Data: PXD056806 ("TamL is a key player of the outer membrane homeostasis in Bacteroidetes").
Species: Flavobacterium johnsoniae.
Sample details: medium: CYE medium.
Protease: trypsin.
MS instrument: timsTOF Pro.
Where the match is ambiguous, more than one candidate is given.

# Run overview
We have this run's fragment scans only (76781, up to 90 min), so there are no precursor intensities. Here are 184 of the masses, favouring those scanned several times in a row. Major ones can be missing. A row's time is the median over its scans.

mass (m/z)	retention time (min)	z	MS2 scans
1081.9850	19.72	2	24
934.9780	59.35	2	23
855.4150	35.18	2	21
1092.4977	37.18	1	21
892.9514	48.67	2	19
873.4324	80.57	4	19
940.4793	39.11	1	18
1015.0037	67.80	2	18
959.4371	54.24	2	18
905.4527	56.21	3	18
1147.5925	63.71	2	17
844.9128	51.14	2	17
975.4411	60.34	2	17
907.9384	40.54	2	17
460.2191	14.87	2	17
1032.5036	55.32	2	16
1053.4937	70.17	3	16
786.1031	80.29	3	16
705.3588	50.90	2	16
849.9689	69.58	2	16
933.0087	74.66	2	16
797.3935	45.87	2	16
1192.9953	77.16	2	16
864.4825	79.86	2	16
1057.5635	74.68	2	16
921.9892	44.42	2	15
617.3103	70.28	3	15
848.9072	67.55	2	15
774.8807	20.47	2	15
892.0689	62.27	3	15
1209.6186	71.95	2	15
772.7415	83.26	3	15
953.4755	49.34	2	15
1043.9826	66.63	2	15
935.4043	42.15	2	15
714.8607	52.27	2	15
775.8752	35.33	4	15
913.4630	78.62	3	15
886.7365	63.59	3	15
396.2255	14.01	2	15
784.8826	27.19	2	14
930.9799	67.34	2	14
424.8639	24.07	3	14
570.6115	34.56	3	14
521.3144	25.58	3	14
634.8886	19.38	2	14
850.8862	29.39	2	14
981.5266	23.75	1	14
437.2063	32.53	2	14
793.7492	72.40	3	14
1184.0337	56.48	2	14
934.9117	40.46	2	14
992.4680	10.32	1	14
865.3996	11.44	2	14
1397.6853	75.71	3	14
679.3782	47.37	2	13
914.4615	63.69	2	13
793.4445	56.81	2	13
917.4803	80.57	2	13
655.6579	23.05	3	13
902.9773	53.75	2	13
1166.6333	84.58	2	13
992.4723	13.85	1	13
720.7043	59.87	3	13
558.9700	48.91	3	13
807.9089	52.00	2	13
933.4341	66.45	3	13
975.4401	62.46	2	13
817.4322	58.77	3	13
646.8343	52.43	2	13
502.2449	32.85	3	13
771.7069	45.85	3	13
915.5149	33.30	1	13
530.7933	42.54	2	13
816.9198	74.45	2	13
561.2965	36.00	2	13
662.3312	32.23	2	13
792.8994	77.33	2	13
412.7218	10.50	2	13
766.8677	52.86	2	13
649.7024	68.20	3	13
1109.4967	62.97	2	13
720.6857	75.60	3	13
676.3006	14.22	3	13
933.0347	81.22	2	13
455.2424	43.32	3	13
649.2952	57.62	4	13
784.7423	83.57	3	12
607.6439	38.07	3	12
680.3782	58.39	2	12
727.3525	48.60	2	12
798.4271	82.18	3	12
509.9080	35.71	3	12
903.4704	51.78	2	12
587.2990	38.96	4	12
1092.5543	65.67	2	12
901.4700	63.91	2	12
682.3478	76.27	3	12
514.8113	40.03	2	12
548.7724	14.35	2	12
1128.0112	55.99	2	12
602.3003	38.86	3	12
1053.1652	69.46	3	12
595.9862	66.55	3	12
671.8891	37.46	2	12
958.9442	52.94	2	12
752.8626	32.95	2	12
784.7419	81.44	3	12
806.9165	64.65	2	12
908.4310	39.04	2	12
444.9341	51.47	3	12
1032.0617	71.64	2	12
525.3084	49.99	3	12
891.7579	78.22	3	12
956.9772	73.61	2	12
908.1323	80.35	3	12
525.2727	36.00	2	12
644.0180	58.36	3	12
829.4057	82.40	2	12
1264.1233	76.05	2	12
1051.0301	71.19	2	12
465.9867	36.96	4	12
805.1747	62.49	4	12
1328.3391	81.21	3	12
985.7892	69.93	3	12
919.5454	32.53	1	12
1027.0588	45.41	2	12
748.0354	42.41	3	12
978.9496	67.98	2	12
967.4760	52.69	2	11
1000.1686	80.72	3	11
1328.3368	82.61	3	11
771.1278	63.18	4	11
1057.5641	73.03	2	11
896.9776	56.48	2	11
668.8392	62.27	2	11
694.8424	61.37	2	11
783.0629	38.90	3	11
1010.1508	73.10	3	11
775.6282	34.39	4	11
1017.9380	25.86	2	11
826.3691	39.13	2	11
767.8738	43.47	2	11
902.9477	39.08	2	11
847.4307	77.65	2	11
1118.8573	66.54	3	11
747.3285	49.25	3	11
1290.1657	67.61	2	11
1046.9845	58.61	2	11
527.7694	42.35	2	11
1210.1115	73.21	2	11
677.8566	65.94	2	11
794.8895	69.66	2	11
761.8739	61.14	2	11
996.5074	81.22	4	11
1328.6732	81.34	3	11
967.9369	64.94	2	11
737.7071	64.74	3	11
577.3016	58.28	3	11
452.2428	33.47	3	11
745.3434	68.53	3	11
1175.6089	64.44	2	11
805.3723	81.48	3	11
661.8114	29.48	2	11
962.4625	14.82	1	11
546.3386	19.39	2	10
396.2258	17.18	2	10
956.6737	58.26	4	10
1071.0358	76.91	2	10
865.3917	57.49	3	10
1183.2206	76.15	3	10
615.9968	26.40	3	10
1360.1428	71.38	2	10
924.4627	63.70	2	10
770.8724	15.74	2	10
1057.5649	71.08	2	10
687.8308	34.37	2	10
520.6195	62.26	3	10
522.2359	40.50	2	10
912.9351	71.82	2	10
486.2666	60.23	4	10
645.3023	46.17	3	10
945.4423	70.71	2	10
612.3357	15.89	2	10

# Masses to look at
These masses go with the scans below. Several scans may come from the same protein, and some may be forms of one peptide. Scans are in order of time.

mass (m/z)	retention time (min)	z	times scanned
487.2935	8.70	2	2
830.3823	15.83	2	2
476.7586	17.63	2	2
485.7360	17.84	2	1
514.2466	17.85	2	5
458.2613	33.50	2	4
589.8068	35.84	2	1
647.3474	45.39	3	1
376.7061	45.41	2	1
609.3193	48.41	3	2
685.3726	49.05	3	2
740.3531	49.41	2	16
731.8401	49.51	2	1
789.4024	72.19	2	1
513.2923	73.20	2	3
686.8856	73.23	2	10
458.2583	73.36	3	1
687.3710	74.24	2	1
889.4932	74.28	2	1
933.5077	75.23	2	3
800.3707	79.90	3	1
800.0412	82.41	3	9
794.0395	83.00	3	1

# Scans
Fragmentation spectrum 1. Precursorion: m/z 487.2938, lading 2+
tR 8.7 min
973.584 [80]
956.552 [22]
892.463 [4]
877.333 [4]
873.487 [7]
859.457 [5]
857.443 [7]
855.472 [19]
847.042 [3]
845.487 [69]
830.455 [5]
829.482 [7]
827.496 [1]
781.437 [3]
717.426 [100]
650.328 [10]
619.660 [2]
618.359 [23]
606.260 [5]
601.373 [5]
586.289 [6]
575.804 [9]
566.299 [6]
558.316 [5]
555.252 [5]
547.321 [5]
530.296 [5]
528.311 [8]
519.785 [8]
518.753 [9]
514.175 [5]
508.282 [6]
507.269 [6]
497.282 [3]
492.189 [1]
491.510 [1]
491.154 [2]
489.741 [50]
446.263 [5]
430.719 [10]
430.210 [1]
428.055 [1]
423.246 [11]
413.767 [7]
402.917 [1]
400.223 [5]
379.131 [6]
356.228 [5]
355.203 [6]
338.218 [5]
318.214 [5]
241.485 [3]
Putative peptide: KQVATGITR - 99%
Protein: L-glutamate gamma-semialdehyde dehydrogenase (SAMN05444388_101152, A0A1M5FX64)
Peak assignments: 446.263 = y(4); 547.321 = y(5) +T; 618.359 = y(6) +A; 717.426 = y(7) +V; 845.487 = y(8) +Q; 423.246 = y(8)++; 356.228 = b(3) +KQV; 528.311 = b(5) +AT; 530.296 = y(5)-NH3; 338.218 = b(3)-H2O; 973.584 = prec

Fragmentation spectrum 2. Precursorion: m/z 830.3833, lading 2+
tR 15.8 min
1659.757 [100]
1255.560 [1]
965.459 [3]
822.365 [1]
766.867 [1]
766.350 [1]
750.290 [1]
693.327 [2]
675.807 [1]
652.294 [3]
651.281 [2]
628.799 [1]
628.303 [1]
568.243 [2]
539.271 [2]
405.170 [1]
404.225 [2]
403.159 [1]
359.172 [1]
Putative peptide: GAFEYQGQKC(cam)SAASR - 90%
Protein: L-glutamate gamma-semialdehyde dehydrogenase (SAMN05444388_101152, A0A1M5FX64)
Peak assignments: 404.225 = y(4); 651.281 = y(6) +C(cam)S; 1255.560 = y(11); 628.303 = y(11)++; 766.350 = y(13)++ +FE; 405.170 = b(4); 568.243 = b(5) +Y; 1659.757 = prec; 628.799 = y(11)++ isotope

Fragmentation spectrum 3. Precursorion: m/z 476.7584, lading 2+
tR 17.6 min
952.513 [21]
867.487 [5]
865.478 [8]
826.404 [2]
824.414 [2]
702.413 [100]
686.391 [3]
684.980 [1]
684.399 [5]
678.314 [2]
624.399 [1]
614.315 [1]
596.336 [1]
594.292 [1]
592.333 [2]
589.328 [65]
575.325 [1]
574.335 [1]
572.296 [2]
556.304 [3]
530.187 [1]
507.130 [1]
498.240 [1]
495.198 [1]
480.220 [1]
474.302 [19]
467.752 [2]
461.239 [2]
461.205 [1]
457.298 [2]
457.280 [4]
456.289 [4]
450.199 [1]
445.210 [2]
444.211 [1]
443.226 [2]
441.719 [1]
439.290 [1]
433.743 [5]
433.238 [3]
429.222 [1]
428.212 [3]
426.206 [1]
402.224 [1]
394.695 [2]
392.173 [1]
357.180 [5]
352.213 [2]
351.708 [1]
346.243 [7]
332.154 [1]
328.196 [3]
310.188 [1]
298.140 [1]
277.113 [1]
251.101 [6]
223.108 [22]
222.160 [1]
Putative peptide: SYIDQAKK - 99%
Protein: L-glutamate gamma-semialdehyde dehydrogenase (SAMN05444388_101152, A0A1M5FX64)
Peak assignments: 346.243 = y(3) +AKK; 474.302 = y(4) +Q; 589.328 = y(5) +D; 702.413 = y(6) +I; 351.708 = y(6)++; 865.478 = y(7) +Y; 433.238 = y(7)++; 251.101 = b(2) +SY; 678.314 = b(6); 456.289 = y(4)-H2O; 457.280 = y(4)-NH3; 572.296 = y(5)-NH3; 684.399 = y(6)-H2O; 461.205 = b(4)-H2O; 394.695 = b(7)-H2O++; 223.108 = a(2); 467.752 = prec-H2O++; 952.513 = prec; 328.196 = internal QAK; 428.212 = internal IDQA; 443.226 = internal DQAK

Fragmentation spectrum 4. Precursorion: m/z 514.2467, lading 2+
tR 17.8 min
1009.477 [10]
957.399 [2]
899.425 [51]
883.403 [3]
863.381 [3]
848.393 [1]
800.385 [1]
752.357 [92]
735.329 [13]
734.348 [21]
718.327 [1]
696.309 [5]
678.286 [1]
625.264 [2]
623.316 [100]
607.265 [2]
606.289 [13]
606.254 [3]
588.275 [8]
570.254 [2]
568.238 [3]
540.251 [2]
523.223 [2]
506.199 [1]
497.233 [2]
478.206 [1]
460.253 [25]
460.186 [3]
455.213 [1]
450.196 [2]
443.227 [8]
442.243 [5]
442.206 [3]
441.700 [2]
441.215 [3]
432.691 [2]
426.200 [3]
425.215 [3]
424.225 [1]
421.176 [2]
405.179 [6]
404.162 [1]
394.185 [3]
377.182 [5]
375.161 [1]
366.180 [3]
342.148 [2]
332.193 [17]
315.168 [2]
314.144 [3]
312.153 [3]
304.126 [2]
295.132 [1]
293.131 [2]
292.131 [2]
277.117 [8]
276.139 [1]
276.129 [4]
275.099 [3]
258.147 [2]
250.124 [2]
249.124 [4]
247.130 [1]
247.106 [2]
Putative peptide: GAFEYQGQK - 99%
Protein: L-glutamate gamma-semialdehyde dehydrogenase (SAMN05444388_101152, A0A1M5FX64)
Peak assignments: 332.193 = y(3) +GQK; 460.253 = y(4) +Q; 623.316 = y(5) +Y; 752.357 = y(6) +E; 899.425 = y(7) +F; 276.139 = b(3) +GAF; 405.179 = b(4) +E; 568.238 = b(5) +Y; 696.309 = b(6) +Q; 258.147 = y(2)-NH3; 315.168 = y(3)-NH3; 442.243 = y(4)-H2O; 443.227 = y(4)-NH3; 606.289 = y(5)-NH3; 734.348 = y(6)-H2O; 735.329 = y(6)-NH3; 441.215 = y(7)-H2O++; 441.700 = y(7)-NH3++; 678.286 = b(6)-H2O; 863.381 = b(8)-H2O; 377.182 = a(4); 249.124 = internal FE-CO; 277.117 = internal FE; 292.131 = internal YQ; 314.144 = internal QGQ

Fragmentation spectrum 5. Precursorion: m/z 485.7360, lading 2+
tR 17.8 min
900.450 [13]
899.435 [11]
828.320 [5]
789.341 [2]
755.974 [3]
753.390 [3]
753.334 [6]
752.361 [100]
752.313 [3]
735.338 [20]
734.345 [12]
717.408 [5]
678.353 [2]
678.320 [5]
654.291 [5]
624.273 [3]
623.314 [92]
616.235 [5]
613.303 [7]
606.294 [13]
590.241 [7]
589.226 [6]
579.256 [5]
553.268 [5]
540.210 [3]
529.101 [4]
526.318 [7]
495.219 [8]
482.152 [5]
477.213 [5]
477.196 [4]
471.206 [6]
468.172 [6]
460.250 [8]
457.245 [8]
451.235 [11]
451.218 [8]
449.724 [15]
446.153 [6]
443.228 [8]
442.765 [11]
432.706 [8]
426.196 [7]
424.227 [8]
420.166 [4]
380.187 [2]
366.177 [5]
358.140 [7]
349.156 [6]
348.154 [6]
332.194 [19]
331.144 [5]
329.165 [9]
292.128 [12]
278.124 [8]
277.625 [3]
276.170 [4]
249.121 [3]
Relative to scan 4, the neutral mass is about 57.02 Da lighter. The peaks in common include scan 4's y(3), y(4), y(5), y(6) and y(7). Shifted by that mass: that scan's b(4) to 348.154 (b(3) here).
Putative peptide: AFEYQGQK - 99%
Protein: L-glutamate gamma-semialdehyde dehydrogenase (SAMN05444388_101152, A0A1M5FX64)
Peak assignments: 332.194 = y(3) +GQK; 460.250 = y(4) +Q; 623.314 = y(5) +Y; 752.361 = y(6) +E; 899.435 = y(7) +F; 348.154 = b(3) +AFE; 443.228 = y(4)-NH3; 606.294 = y(5)-NH3; 734.345 = y(6)-H2O; 735.338 = y(6)-NH3; 477.213 = prec-NH3++; 292.128 = internal YQ

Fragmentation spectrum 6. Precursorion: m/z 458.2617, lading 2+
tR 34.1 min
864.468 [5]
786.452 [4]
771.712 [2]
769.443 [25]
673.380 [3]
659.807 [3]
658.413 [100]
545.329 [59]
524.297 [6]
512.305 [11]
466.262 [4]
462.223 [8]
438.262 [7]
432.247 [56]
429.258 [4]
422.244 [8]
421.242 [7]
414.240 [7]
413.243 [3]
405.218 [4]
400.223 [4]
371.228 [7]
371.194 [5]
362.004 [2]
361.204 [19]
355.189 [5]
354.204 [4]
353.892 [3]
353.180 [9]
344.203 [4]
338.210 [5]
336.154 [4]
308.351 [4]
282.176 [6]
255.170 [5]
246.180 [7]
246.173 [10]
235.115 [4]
Putative peptide: EQLIADVK - 99%
Protein: L-glutamate gamma-semialdehyde dehydrogenase (SAMN05444388_101152, A0A1M5FX64)
Peak assignments: 246.180 = y(2) +VK; 361.204 = y(3) +D; 432.247 = y(4) +A; 545.329 = y(5) +I; 658.413 = y(6) +L; 371.194 = b(3) +EQL; 414.240 = y(4)-H2O; 769.443 = y(7)-NH3; 353.180 = b(3)-H2O; 466.262 = b(4)-H2O; 413.243 = internal LIAD

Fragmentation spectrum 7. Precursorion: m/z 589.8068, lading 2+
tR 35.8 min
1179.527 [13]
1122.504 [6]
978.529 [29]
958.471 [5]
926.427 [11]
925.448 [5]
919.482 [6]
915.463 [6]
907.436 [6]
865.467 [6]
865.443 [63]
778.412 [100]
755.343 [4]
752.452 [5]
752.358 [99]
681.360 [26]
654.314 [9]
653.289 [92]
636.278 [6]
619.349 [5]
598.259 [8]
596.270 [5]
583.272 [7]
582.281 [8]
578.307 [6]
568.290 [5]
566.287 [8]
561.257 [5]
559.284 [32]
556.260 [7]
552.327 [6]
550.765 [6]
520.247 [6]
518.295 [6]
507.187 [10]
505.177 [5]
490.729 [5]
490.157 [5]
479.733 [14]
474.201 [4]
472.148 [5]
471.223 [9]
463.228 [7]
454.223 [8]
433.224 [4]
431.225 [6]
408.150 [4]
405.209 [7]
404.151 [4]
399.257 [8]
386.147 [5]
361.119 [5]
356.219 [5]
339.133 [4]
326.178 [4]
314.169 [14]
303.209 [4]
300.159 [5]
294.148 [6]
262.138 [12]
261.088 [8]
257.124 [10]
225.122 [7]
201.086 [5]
Putative peptide: AEIIVGGNYDK - 99%
Protein: L-glutamate gamma-semialdehyde dehydrogenase (SAMN05444388_101152, A0A1M5FX64)
Peak assignments: 262.138 = y(2) +DK; 596.270 = y(5) +GNY; 653.289 = y(6) +G; 752.358 = y(7) +V; 865.443 = y(8) +I; 433.224 = y(8)++; 978.529 = y(9) +I; 201.086 = b(2) +AE; 314.169 = b(3) +I; 356.219 = internal EII

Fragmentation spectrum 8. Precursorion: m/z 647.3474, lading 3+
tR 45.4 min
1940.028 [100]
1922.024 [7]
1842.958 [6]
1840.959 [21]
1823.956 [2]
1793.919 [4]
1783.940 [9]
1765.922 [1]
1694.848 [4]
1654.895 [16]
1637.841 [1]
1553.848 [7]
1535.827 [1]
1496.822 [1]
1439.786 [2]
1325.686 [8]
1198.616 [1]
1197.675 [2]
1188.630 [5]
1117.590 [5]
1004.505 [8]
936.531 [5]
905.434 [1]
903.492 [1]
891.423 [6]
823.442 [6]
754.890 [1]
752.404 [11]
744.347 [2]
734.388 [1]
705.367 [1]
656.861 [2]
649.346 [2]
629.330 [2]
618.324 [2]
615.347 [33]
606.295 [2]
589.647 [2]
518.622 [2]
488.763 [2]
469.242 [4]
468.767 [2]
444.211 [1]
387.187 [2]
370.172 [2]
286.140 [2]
Putative peptide: VGETGGKDFIIAHPSANVK - 99%
Protein: L-glutamate gamma-semialdehyde dehydrogenase (SAMN05444388_101152, A0A1M5FX64)
Peak assignments: 615.347 = y(6); 752.404 = y(7) +H; 823.442 = y(8) +A; 936.531 = y(9) +I; 468.767 = y(9)++; 1439.786 = y(13); 1496.822 = y(14) +G; 1553.848 = y(15) +G; 1654.895 = y(16) +T; 1783.940 = y(17) +E; 1840.959 = y(18) +G; 286.140 = b(3) +VGE; 387.187 = b(4) +T; 444.211 = b(5) +G; 629.330 = b(7) +GK; 744.347 = b(8) +D; 891.423 = b(9) +F; 1004.505 = b(10) +I; 1117.590 = b(11) +I; 1188.630 = b(12) +A; 1325.686 = b(13) +H; 1694.848 = b(17); 1793.919 = b(18) +V; 734.388 = y(7)-H2O; 1535.827 = y(15)-H2O; 1765.922 = y(17)-H2O; 1940.028 = prec; 370.172 = internal PSAN; 469.242 = internal PSANV

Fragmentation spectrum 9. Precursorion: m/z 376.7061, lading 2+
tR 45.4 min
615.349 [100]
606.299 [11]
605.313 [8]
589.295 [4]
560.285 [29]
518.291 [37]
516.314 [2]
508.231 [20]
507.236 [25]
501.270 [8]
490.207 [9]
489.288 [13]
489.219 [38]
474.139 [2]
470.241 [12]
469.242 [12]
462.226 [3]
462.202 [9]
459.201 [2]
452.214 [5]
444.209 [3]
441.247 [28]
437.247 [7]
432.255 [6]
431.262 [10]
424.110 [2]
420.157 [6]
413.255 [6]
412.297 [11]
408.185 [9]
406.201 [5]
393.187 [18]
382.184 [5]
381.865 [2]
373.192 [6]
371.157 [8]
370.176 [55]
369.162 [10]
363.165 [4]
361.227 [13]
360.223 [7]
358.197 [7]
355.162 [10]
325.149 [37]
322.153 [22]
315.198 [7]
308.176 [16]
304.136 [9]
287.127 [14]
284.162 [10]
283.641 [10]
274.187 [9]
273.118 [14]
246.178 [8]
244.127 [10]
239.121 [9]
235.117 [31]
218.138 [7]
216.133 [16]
Against scan 8, the neutral mass is about 1187.62 Da lighter. Shared peaks include that scan's y(6). Moved by the same mass: that scan's b(17) to 507.236 (b(5) here), b(18) to 606.299 (b(6) here).
Putative peptide: HPSANVK - 98%
Protein: L-glutamate gamma-semialdehyde dehydrogenase (SAMN05444388_101152, A0A1M5FX64)
Peak assignments: 246.178 = y(2) +VK; 360.223 = y(3) +N; 431.262 = y(4) +A; 216.133 = y(4)++; 518.291 = y(5) +S; 615.349 = y(6) +P; 308.176 = y(6)++; 235.117 = b(2) +HP; 322.153 = b(3) +S; 393.187 = b(4) +A; 507.236 = b(5) +N; 606.299 = b(6) +V; 501.270 = y(5)-NH3; 304.136 = b(3)-H2O; 489.219 = b(5)-H2O; 490.207 = b(5)-NH3; 273.118 = internal SAN; 469.242 = internal PSANV

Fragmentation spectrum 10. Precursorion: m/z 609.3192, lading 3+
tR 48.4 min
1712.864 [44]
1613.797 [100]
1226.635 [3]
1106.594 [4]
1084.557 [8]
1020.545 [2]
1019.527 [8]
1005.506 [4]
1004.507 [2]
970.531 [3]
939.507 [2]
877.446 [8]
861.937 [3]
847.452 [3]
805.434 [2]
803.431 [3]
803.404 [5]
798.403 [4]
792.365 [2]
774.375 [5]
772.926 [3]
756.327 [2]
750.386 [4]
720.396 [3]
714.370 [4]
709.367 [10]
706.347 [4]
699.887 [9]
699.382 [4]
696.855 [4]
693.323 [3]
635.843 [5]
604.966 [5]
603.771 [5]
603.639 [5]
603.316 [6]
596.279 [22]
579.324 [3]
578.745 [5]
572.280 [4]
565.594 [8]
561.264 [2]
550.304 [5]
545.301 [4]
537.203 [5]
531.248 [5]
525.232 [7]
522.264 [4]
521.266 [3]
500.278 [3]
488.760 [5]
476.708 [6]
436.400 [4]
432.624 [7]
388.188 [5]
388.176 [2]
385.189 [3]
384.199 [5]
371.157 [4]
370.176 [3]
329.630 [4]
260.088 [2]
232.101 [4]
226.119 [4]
Putative peptide: IVGETGGKDFIIAHPSAN - 99%
Protein: L-glutamate gamma-semialdehyde dehydrogenase (SAMN05444388_101152, A0A1M5FX64)
Peak assignments: 388.188 = y(4); 596.279 = y(6) +AH; 709.367 = y(7) +I; 1084.557 = y(10) +DFI; 714.370 = y(14)++; 1613.797 = y(16) +GE; 1712.864 = y(17) +V; 500.278 = b(5); 1004.507 = b(10); 847.452 = b(17)++; 370.176 = y(4)-H2O; 371.157 = y(4)-NH3; 805.434 = y(8)-NH3; 798.403 = y(16)-H2O++; 603.316 = prec-H2O+++; 603.639 = prec-NH3+++

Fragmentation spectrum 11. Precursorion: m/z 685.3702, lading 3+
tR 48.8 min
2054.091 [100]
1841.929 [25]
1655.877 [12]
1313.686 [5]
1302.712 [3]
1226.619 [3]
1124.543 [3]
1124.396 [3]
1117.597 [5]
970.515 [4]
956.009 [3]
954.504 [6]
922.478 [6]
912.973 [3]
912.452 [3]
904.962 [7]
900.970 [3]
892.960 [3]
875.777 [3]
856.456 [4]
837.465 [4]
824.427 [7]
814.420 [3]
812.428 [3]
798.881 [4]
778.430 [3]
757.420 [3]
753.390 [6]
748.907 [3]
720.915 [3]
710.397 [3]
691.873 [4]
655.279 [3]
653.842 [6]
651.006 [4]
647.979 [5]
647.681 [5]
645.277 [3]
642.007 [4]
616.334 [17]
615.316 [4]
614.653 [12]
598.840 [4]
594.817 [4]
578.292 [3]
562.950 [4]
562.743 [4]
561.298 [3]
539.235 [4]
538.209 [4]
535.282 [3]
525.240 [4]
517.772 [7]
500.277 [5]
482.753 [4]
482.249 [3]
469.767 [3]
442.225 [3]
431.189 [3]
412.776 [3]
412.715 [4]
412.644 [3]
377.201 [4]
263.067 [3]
Compared with scan 10, this peptide measures about 228.15 Da heavier. The peaks in common include that scan's b(5). Moved by the same mass: scan 10's y(4) to 616.334 (y(6) here), y(6) to 824.427 (y(8) here), y(16) to 1841.929 (y(18) here).
Putative peptide: IVGETGGKDFIIAHPSAN(deam)VK - 85%
Protein: L-glutamate gamma-semialdehyde dehydrogenase (SAMN05444388_101152, A0A1M5FX64)
Peak assignments: 616.334 = y(6); 753.390 = y(7) +H; 377.201 = y(7)++; 824.427 = y(8) +A; 412.715 = y(8)++; 1655.877 = y(16); 892.960 = y(17)++ +E; 1841.929 = y(18) +G; 614.653 = y(18)+++; 500.277 = b(5); 1117.597 = b(11); 904.962 = b(18)++; 954.504 = b(19)++ +V; 912.452 = y(18)-H2O++; 912.973 = y(18)-NH3++; 2054.091 = prec

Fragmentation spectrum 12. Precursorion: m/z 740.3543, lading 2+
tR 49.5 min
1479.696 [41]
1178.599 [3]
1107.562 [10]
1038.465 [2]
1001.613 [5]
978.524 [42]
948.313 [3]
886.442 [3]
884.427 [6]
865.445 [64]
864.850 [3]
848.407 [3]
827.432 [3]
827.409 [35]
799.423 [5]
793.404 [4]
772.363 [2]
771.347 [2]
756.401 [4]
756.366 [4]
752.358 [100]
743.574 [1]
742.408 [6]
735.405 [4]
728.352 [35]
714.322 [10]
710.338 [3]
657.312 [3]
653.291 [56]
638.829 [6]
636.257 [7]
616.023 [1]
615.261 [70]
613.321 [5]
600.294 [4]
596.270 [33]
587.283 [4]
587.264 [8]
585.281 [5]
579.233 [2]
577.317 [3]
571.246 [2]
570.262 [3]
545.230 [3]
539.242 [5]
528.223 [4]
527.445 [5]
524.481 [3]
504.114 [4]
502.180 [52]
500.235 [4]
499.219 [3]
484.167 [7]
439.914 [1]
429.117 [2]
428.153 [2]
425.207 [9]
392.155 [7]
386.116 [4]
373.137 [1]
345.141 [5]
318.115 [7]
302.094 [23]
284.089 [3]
Compared with scan 7, this peptide measures about 301.10 Da heavier. Shared peaks include scan 7's y(5), y(6), y(7), y(8) and y(9). Moved by the same mass: that scan's b(2) to 502.180 (b(5) here), b(3) to 615.261 (b(6) here).
Putative peptide: DADAEIIVGGNYDK - 99%
Protein: L-glutamate gamma-semialdehyde dehydrogenase (SAMN05444388_101152, A0A1M5FX64)
Peak assignments: 425.207 = y(3) +YDK; 539.242 = y(4) +N; 596.270 = y(5) +G; 653.291 = y(6) +G; 752.358 = y(7) +V; 865.445 = y(8) +I; 978.524 = y(9) +I; 1107.562 = y(10) +E; 1178.599 = y(11) +A; 302.094 = b(3) +DAD; 373.137 = b(4) +A; 502.180 = b(5) +E; 615.261 = b(6) +I; 728.352 = b(7) +I; 827.409 = b(8) +V; 884.427 = b(9) +G; 579.233 = y(5)-NH3; 636.257 = y(6)-NH3; 848.407 = y(8)-NH3; 284.089 = b(3)-H2O; 484.167 = b(5)-H2O; 710.338 = b(7)-H2O; 1038.465 = b(11)-NH3; 345.141 = a(4); 587.264 = a(6); 799.423 = a(8); 1479.696 = prec; 392.155 = internal GGNY

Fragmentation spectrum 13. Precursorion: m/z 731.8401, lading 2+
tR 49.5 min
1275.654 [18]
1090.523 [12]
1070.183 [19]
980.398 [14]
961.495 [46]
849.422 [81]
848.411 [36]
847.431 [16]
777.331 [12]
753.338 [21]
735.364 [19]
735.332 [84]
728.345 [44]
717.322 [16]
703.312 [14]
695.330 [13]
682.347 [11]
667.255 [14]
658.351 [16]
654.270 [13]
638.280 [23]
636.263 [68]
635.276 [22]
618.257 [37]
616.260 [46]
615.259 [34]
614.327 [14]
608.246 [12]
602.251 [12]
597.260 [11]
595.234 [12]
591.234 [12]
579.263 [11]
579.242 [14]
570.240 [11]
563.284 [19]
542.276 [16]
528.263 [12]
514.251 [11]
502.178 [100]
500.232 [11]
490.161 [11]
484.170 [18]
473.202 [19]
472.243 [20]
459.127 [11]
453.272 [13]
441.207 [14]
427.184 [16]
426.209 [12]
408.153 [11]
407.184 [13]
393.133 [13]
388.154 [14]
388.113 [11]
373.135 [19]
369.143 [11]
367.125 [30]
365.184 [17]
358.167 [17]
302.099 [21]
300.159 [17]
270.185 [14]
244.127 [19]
Compared with scan 12, this peptide measures about 17.03 Da lighter. The peaks in common include scan 12's b(3), b(4), b(5), b(6) and b(7). Moved by the same mass: scan 12's y(5) to 579.242, y(6) to 636.263, y(7) to 735.332, y(8) to 848.411, y(9) to 961.495.
Putative peptide: DADAEIIVGGN(-nh3)YDK - 70%
Protein: L-glutamate gamma-semialdehyde dehydrogenase (SAMN05444388_101152, A0A1M5FX64), if the peptide is right
Peak assignments: 579.242 = y(5); 636.263 = y(6) +G; 735.332 = y(7) +V; 848.411 = y(8) +I; 961.495 = y(9) +I; 1090.523 = y(10) +E; 302.099 = b(3) +DAD; 373.135 = b(4) +A; 502.178 = b(5) +E; 615.259 = b(6) +I; 728.345 = b(7) +I; 244.127 = y(2)-H2O; 618.257 = y(6)-H2O; 717.322 = y(7)-H2O; 472.243 = y(9)-H2O++; 484.170 = b(5)-H2O; 597.260 = b(6)-H2O

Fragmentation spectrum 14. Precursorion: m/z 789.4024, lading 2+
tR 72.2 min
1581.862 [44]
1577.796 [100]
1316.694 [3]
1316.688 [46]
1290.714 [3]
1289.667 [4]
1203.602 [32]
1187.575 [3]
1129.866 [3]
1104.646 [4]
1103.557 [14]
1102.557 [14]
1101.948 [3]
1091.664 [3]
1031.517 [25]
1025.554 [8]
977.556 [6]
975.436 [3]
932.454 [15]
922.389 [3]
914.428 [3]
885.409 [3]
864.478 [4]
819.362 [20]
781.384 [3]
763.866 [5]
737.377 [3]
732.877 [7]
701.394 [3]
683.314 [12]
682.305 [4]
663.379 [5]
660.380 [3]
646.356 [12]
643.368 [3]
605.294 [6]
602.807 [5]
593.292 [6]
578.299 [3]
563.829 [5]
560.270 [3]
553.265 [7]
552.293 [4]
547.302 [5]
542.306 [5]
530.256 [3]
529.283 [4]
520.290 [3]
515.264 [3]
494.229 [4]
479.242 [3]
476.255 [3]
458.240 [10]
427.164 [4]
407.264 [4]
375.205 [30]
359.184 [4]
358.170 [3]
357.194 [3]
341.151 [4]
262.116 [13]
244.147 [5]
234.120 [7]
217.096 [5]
Putative peptide: NFITAVIHEGSFDK - 99%
Protein: L-glutamate gamma-semialdehyde dehydrogenase (SAMN05444388_101152, A0A1M5FX64)
Peak assignments: 553.265 = y(5); 682.305 = y(6) +E; 819.362 = y(7) +H; 932.454 = y(8) +I; 1031.517 = y(9) +V; 1102.557 = y(10) +A; 1203.602 = y(11) +T; 262.116 = b(2) +NF; 375.205 = b(3) +I; 476.255 = b(4) +T; 646.356 = b(6) +AV; 1025.554 = b(9) +IHE; 1316.688 = b(12) +GSF; 914.428 = y(8)-H2O; 593.292 = y(11)-H2O++; 357.194 = b(3)-H2O; 358.170 = b(3)-NH3; 458.240 = b(4)-H2O; 529.283 = b(5)-H2O; 530.256 = b(5)-NH3; 234.120 = a(2); 1577.796 = prec; 1103.557 = y(10) isotope

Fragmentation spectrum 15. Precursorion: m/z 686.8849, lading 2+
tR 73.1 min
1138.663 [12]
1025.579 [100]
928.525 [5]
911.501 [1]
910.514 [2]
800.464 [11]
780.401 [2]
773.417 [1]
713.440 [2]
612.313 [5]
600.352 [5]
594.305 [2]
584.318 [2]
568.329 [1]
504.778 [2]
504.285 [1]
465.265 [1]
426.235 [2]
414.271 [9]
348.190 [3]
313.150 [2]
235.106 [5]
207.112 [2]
Putative peptide: AYIPQSLWPAVK - 99%
Protein: L-glutamate gamma-semialdehyde dehydrogenase (SAMN05444388_101152, A0A1M5FX64)
Peak assignments: 414.271 = y(4); 600.352 = y(5) +W; 713.440 = y(6) +L; 800.464 = y(7) +S; 928.525 = y(8) +Q; 1025.579 = y(9) +P; 1138.663 = y(10) +I; 235.106 = b(2) +AY; 348.190 = b(3) +I; 773.417 = b(7); 910.514 = y(8)-H2O; 911.501 = y(8)-NH3; 504.285 = y(9)-H2O++; 504.778 = y(9)-NH3++; 207.112 = a(2); 313.150 = internal PQS; 426.235 = internal IPQS; 612.313 = internal PQSLW

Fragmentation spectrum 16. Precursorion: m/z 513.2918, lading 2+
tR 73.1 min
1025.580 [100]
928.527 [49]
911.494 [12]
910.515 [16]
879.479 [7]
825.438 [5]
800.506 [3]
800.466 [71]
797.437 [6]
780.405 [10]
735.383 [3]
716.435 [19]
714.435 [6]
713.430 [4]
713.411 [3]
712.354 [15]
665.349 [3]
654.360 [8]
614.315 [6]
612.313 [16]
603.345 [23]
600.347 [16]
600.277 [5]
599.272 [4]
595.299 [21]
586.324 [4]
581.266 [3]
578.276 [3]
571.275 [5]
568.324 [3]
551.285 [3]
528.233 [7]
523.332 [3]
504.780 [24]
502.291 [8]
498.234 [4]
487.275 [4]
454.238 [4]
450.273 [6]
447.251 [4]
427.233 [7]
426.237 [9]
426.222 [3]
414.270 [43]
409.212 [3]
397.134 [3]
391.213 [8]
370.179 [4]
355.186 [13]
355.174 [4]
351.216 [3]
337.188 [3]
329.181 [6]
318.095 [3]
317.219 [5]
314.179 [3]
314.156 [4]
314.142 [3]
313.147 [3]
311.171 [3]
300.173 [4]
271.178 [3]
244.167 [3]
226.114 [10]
Compared with scan 15, the neutral mass is about 347.19 Da lighter. Recurring here: that scan's y(4), y(5), y(6), y(7) and y(8). Shifted by that mass: scan 15's b(7) to 426.237 (b(4) here).
Putative peptide: PQSLWPAVK - 99%
Protein: L-glutamate gamma-semialdehyde dehydrogenase (SAMN05444388_101152, A0A1M5FX64)
Peak assignments: 317.219 = y(3) +AVK; 414.270 = y(4) +P; 600.347 = y(5) +W; 713.430 = y(6) +L; 800.466 = y(7) +S; 928.527 = y(8) +Q; 313.147 = b(3) +PQS; 426.237 = b(4) +L; 612.313 = b(5) +W; 780.405 = b(7) +PA; 879.479 = b(8) +V; 910.515 = y(8)-H2O; 911.494 = y(8)-NH3; 409.212 = b(4)-NH3; 504.780 = prec-NH3++; 1025.580 = prec; 300.173 = internal LW; 311.171 = internal QSL-H2O; 329.181 = internal QSL; 355.174 = internal WPA

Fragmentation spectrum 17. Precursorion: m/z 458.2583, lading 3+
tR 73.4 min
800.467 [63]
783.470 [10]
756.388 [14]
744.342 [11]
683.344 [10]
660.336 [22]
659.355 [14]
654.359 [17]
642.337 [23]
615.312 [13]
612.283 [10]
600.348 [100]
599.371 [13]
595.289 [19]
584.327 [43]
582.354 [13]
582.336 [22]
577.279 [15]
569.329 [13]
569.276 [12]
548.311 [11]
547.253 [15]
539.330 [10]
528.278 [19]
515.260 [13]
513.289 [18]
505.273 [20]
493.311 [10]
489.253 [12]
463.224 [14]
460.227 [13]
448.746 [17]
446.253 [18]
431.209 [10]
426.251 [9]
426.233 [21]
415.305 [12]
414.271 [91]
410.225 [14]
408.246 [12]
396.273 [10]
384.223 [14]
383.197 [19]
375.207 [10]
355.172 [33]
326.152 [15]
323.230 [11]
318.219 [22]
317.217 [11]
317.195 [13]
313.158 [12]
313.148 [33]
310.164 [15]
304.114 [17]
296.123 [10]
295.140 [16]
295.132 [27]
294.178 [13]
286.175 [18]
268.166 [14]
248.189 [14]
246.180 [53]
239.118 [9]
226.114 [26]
The same neutral mass as scan 15, in a different charge state and at about the same time. The peaks in common include scan 15's y(4), y(5) and y(7).
Putative peptide: AYIPQSLWPAVK - 99%
Protein: L-glutamate gamma-semialdehyde dehydrogenase (SAMN05444388_101152, A0A1M5FX64)
Peak assignments: 246.180 = y(2) +VK; 317.217 = y(3) +A; 414.271 = y(4) +P; 600.348 = y(5) +W; 800.467 = y(7) +SL; 513.289 = y(9)++ +PQ; 660.336 = b(6); 756.388 = b(7)-NH3; 268.166 = internal PAV; 295.140 = internal PQS-H2O; 313.148 = internal PQS; 426.233 = internal IPQS; 515.260 = internal QSLW

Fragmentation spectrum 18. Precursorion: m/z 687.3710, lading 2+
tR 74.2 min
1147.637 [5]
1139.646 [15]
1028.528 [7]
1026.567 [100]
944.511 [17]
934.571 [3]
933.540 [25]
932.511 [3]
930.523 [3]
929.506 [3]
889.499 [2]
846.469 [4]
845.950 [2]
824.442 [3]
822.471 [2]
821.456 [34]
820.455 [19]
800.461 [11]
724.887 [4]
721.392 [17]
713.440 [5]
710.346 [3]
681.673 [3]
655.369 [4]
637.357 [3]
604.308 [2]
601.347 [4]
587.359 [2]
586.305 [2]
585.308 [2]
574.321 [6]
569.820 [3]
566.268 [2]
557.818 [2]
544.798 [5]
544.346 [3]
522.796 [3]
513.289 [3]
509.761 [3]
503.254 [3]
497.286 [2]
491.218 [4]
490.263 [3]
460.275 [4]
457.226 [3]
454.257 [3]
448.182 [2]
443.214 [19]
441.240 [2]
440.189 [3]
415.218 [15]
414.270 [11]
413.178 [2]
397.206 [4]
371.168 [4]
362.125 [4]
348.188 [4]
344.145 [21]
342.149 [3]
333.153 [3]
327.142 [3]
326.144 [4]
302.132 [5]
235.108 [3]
Compared with scan 15, this peptide measures about 0.97 Da heavier. Shared peaks include that scan's b(2), b(3), y(4), y(6) and y(7). Moved by the same mass: scan 15's y(8) to 929.506, y(9) to 1026.567, y(10) to 1139.646.
Putative peptide: AYIPQ(deam)SLWPAVK - 90%
Protein: L-glutamate gamma-semialdehyde dehydrogenase (SAMN05444388_101152, A0A1M5FX64)
Peak assignments: 414.270 = y(4); 713.440 = y(6) +LW; 800.461 = y(7) +S; 929.506 = y(8) +Q(deam); 1026.567 = y(9) +P; 1139.646 = y(10) +I; 235.108 = b(2) +AY; 348.188 = b(3) +I; 710.346 = internal PQ(deam)SLWP

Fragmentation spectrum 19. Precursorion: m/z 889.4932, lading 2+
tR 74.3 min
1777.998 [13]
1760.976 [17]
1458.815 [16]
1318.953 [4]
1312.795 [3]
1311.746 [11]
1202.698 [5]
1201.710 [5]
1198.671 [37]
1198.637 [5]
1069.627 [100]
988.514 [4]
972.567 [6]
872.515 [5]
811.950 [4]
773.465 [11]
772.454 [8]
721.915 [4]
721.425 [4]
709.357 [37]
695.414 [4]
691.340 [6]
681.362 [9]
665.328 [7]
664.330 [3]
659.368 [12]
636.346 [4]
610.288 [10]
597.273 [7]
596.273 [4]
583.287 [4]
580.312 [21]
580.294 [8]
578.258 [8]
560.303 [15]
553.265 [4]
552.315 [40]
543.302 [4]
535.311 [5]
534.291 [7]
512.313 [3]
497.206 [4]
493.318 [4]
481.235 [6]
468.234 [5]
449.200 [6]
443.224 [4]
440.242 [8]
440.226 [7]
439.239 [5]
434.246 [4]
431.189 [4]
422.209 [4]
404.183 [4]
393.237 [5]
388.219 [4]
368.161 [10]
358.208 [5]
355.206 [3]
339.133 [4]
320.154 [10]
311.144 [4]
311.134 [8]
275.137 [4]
Putative peptide: VGYFIEPTVIVTTNPK - 99%
Protein: L-glutamate gamma-semialdehyde dehydrogenase (SAMN05444388_101152, A0A1M5FX64)
Peak assignments: 358.208 = y(3) +NPK; 560.303 = y(5) +TT; 659.368 = y(6) +V; 772.454 = y(7) +I; 972.567 = y(9) +TV; 1069.627 = y(10) +P; 535.311 = y(10)++; 1198.671 = y(11) +E; 1311.746 = y(12) +I; 1458.815 = y(13) +F; 320.154 = b(3) +VGY; 580.312 = b(5) +FI; 709.357 = b(6) +E; 691.340 = b(6)-H2O; 988.514 = b(9)-H2O; 552.315 = a(5); 681.362 = a(6); 368.161 = internal GYF; 553.265 = internal YFIE

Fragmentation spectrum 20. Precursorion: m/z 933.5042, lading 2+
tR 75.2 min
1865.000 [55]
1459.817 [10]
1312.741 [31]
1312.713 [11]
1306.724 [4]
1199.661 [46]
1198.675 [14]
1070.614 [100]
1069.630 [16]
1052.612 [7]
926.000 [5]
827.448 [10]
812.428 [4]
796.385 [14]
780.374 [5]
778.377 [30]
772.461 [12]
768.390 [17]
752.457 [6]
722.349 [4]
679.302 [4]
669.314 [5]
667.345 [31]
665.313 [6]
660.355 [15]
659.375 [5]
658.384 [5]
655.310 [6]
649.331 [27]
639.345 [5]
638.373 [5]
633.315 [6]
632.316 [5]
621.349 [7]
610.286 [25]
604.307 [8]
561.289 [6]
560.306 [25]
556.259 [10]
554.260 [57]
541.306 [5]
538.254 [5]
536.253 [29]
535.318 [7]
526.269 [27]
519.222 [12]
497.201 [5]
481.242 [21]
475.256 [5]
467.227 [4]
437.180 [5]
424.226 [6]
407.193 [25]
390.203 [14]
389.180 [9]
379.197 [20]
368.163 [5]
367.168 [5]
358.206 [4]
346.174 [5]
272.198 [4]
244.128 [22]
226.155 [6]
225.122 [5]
Putative peptide: unidentified

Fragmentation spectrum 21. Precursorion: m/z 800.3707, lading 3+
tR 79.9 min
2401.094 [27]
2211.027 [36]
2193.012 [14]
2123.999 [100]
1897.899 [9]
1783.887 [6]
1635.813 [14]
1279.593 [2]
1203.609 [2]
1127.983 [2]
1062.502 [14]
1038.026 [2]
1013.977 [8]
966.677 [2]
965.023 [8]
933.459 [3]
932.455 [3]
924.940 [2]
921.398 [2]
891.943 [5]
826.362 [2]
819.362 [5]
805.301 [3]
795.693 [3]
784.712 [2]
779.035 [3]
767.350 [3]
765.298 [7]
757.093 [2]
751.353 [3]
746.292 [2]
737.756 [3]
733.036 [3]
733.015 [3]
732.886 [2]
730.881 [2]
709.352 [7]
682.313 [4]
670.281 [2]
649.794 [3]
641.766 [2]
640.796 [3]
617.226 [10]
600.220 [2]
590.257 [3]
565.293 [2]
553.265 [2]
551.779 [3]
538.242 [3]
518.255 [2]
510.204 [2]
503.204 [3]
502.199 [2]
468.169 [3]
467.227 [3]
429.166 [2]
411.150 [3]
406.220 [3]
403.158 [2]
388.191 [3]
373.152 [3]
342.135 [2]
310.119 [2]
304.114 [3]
Compared with scan 14, this peptide measures about 821.30 Da heavier. Recurring here: scan 14's y(5), y(6), y(7), y(8) and y(11).
Putative peptide: MGSPEDFGN(deam)FITAVIHEGSFDK - 85%
Protein: L-glutamate gamma-semialdehyde dehydrogenase (SAMN05444388_101152, A0A1M5FX64)
Peak assignments: 553.265 = y(5); 682.313 = y(6) +E; 819.362 = y(7) +H; 932.455 = y(8) +I; 551.779 = y(10)++ +AV; 1203.609 = y(11) +T; 1635.813 = y(15); 891.943 = y(16)++ +F; 1897.899 = y(17) +D; 1013.977 = y(18)++ +E; 2123.999 = y(19) +P; 1062.502 = y(19)++; 2211.027 = y(20) +S; 373.152 = b(4); 502.199 = b(5) +E; 617.226 = b(6) +D; 2193.012 = y(20)-H2O; 746.292 = b(7)-H2O; 429.166 = internal SPED; 933.459 = y(8) isotope

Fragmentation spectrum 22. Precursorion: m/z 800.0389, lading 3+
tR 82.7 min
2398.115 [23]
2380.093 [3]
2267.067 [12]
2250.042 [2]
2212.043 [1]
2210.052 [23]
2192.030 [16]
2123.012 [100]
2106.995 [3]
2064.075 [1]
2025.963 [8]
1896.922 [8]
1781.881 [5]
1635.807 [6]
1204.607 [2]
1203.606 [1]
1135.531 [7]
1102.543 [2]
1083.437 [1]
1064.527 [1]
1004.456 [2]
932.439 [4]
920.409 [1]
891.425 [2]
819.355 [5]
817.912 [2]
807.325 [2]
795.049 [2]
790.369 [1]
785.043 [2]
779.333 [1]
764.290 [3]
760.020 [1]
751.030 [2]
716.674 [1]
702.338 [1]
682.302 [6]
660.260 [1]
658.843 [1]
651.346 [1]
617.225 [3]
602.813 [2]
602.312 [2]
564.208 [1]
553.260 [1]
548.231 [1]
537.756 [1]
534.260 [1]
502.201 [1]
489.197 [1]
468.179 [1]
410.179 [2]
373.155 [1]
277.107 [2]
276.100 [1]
Relative to scan 21, the neutral mass is about 1.00 Da lighter. Recurring here: scan 21's b(4), b(5), b(6), y(5), y(6), y(7), y(8) and y(11). Shifted by that mass: scan 21's y(17) to 1896.922, y(19) to 2123.012, y(20) to 2210.052.
Putative peptide: MGSPEDFGNFITAVIHEGSFDK - 99%
Protein: L-glutamate gamma-semialdehyde dehydrogenase (SAMN05444388_101152, A0A1M5FX64)
Peak assignments: 553.260 = y(5); 682.302 = y(6) +E; 819.355 = y(7) +H; 410.179 = y(7)++; 932.439 = y(8) +I; 1102.543 = y(10) +AV; 1203.606 = y(11) +T; 602.312 = y(11)++; 658.843 = y(12)++ +I; 817.912 = y(15)++ +GNF; 1781.881 = y(16) +F; 1896.922 = y(17) +D; 2025.963 = y(18) +E; 2123.012 = y(19) +P; 2210.052 = y(20) +S; 2267.067 = y(21) +G; 276.100 = b(3) +MGS; 373.155 = b(4) +P; 502.201 = b(5) +E; 617.225 = b(6) +D; 764.290 = b(7) +F; 1004.456 = y(18)-H2O++; 2192.030 = y(20)-H2O; 2250.042 = y(21)-NH3; 2398.115 = prec; 489.197 = internal PEDF; 660.260 = internal PEDFGN; 1204.607 = y(11) isotope

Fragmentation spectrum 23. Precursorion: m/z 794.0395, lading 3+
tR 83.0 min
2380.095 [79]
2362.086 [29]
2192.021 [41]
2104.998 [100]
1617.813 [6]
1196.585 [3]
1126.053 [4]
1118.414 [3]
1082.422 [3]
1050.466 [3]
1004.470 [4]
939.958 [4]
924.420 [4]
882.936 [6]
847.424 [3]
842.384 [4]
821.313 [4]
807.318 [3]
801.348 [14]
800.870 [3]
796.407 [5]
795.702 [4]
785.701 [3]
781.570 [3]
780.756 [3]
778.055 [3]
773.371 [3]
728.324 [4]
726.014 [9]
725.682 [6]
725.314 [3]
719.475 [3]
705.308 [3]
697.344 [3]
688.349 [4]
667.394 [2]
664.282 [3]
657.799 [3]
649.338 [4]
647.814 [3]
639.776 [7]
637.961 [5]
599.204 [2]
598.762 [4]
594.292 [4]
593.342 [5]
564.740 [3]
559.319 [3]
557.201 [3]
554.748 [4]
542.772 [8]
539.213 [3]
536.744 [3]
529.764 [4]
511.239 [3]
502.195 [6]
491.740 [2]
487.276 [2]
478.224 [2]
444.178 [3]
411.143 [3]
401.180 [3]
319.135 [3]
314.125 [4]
Putative peptide: MGSPEDFGNFITAVIHEGS(-h2o)FDK - 20%; MGSPEDFGNFITAVIHEGSFD(-h2o)K - 15%
Too few site-determining ions to place the modification firmly.
Protein: L-glutamate gamma-semialdehyde dehydrogenase (SAMN05444388_101152, A0A1M5FX64), if the peptide is right
Peak assignments (best match): 478.224 = y(4); 664.282 = y(6) +EG; 801.348 = y(7) +H; 401.180 = y(7)++; 542.772 = y(10)++ +AVI; 939.958 = y(17)++; 1004.470 = y(18)++ +E; 2104.998 = y(19) +P; 2192.021 = y(20) +S; 502.195 = b(5); 821.313 = b(8) +DFG; 1082.422 = b(10) +NF; 599.204 = b(6)-H2O; 2380.095 = prec

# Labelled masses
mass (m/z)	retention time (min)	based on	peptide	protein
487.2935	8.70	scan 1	KQVATGITR	L-glutamate gamma-semialdehyde dehydrogenase (A0A1M5FX64)
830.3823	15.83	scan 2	GAFEYQGQKC(cam)SAASR	L-glutamate gamma-semialdehyde dehydrogenase (A0A1M5FX64)
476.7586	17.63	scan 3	SYIDQAKK	L-glutamate gamma-semialdehyde dehydrogenase (A0A1M5FX64)
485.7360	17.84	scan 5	AFEYQGQK	L-glutamate gamma-semialdehyde dehydrogenase (A0A1M5FX64)
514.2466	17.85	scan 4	GAFEYQGQK	L-glutamate gamma-semialdehyde dehydrogenase (A0A1M5FX64)
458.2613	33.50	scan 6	EQLIADVK	L-glutamate gamma-semialdehyde dehydrogenase (A0A1M5FX64)
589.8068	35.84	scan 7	AEIIVGGNYDK	L-glutamate gamma-semialdehyde dehydrogenase (A0A1M5FX64)
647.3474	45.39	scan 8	VGETGGKDFIIAHPSANVK	L-glutamate gamma-semialdehyde dehydrogenase (A0A1M5FX64)
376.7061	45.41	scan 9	HPSANVK	L-glutamate gamma-semialdehyde dehydrogenase (A0A1M5FX64)
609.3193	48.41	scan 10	IVGETGGKDFIIAHPSAN	L-glutamate gamma-semialdehyde dehydrogenase (A0A1M5FX64)
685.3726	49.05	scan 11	IVGETGGKDFIIAHPSAN(deam)VK	L-glutamate gamma-semialdehyde dehydrogenase (A0A1M5FX64)
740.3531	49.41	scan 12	DADAEIIVGGNYDK	L-glutamate gamma-semialdehyde dehydrogenase (A0A1M5FX64)
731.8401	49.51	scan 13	DADAEIIVGGN(-nh3)YDK (uncertain)	L-glutamate gamma-semialdehyde dehydrogenase (A0A1M5FX64), if the peptide is right
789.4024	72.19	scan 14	NFITAVIHEGSFDK	L-glutamate gamma-semialdehyde dehydrogenase (A0A1M5FX64)
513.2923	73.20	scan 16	PQSLWPAVK	L-glutamate gamma-semialdehyde dehydrogenase (A0A1M5FX64)
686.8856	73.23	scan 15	AYIPQSLWPAVK	L-glutamate gamma-semialdehyde dehydrogenase (A0A1M5FX64)
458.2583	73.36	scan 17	AYIPQSLWPAVK	L-glutamate gamma-semialdehyde dehydrogenase (A0A1M5FX64)
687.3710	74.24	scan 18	AYIPQ(deam)SLWPAVK	L-glutamate gamma-semialdehyde dehydrogenase (A0A1M5FX64)
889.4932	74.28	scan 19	VGYFIEPTVIVTTNPK	L-glutamate gamma-semialdehyde dehydrogenase (A0A1M5FX64)
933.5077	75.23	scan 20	not assigned	-
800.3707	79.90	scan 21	MGSPEDFGN(deam)FITAVIHEGSFDK	L-glutamate gamma-semialdehyde dehydrogenase (A0A1M5FX64)
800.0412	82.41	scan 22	MGSPEDFGNFITAVIHEGSFDK	L-glutamate gamma-semialdehyde dehydrogenase (A0A1M5FX64)
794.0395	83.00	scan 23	MGSPEDFGNFITAVIHEGS(-h2o)FDK (only a guess)	L-glutamate gamma-semialdehyde dehydrogenase (A0A1M5FX64), if the peptide is right

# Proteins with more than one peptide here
- Scans 1, 2, 3, 4, 5, 6, 7, 8, 9, 10, 11, 12, 14, 15, 16, 17, 18, 19, 21 and 22: 17 peptides of L-glutamate gamma-semialdehyde dehydrogenase (SAMN05444388_101152, A0A1M5FX64). These scans cover residues 290-352, 356-377, 380-401 and 403-418 of its 541 residues. Scans 13 and 23 may belong here too.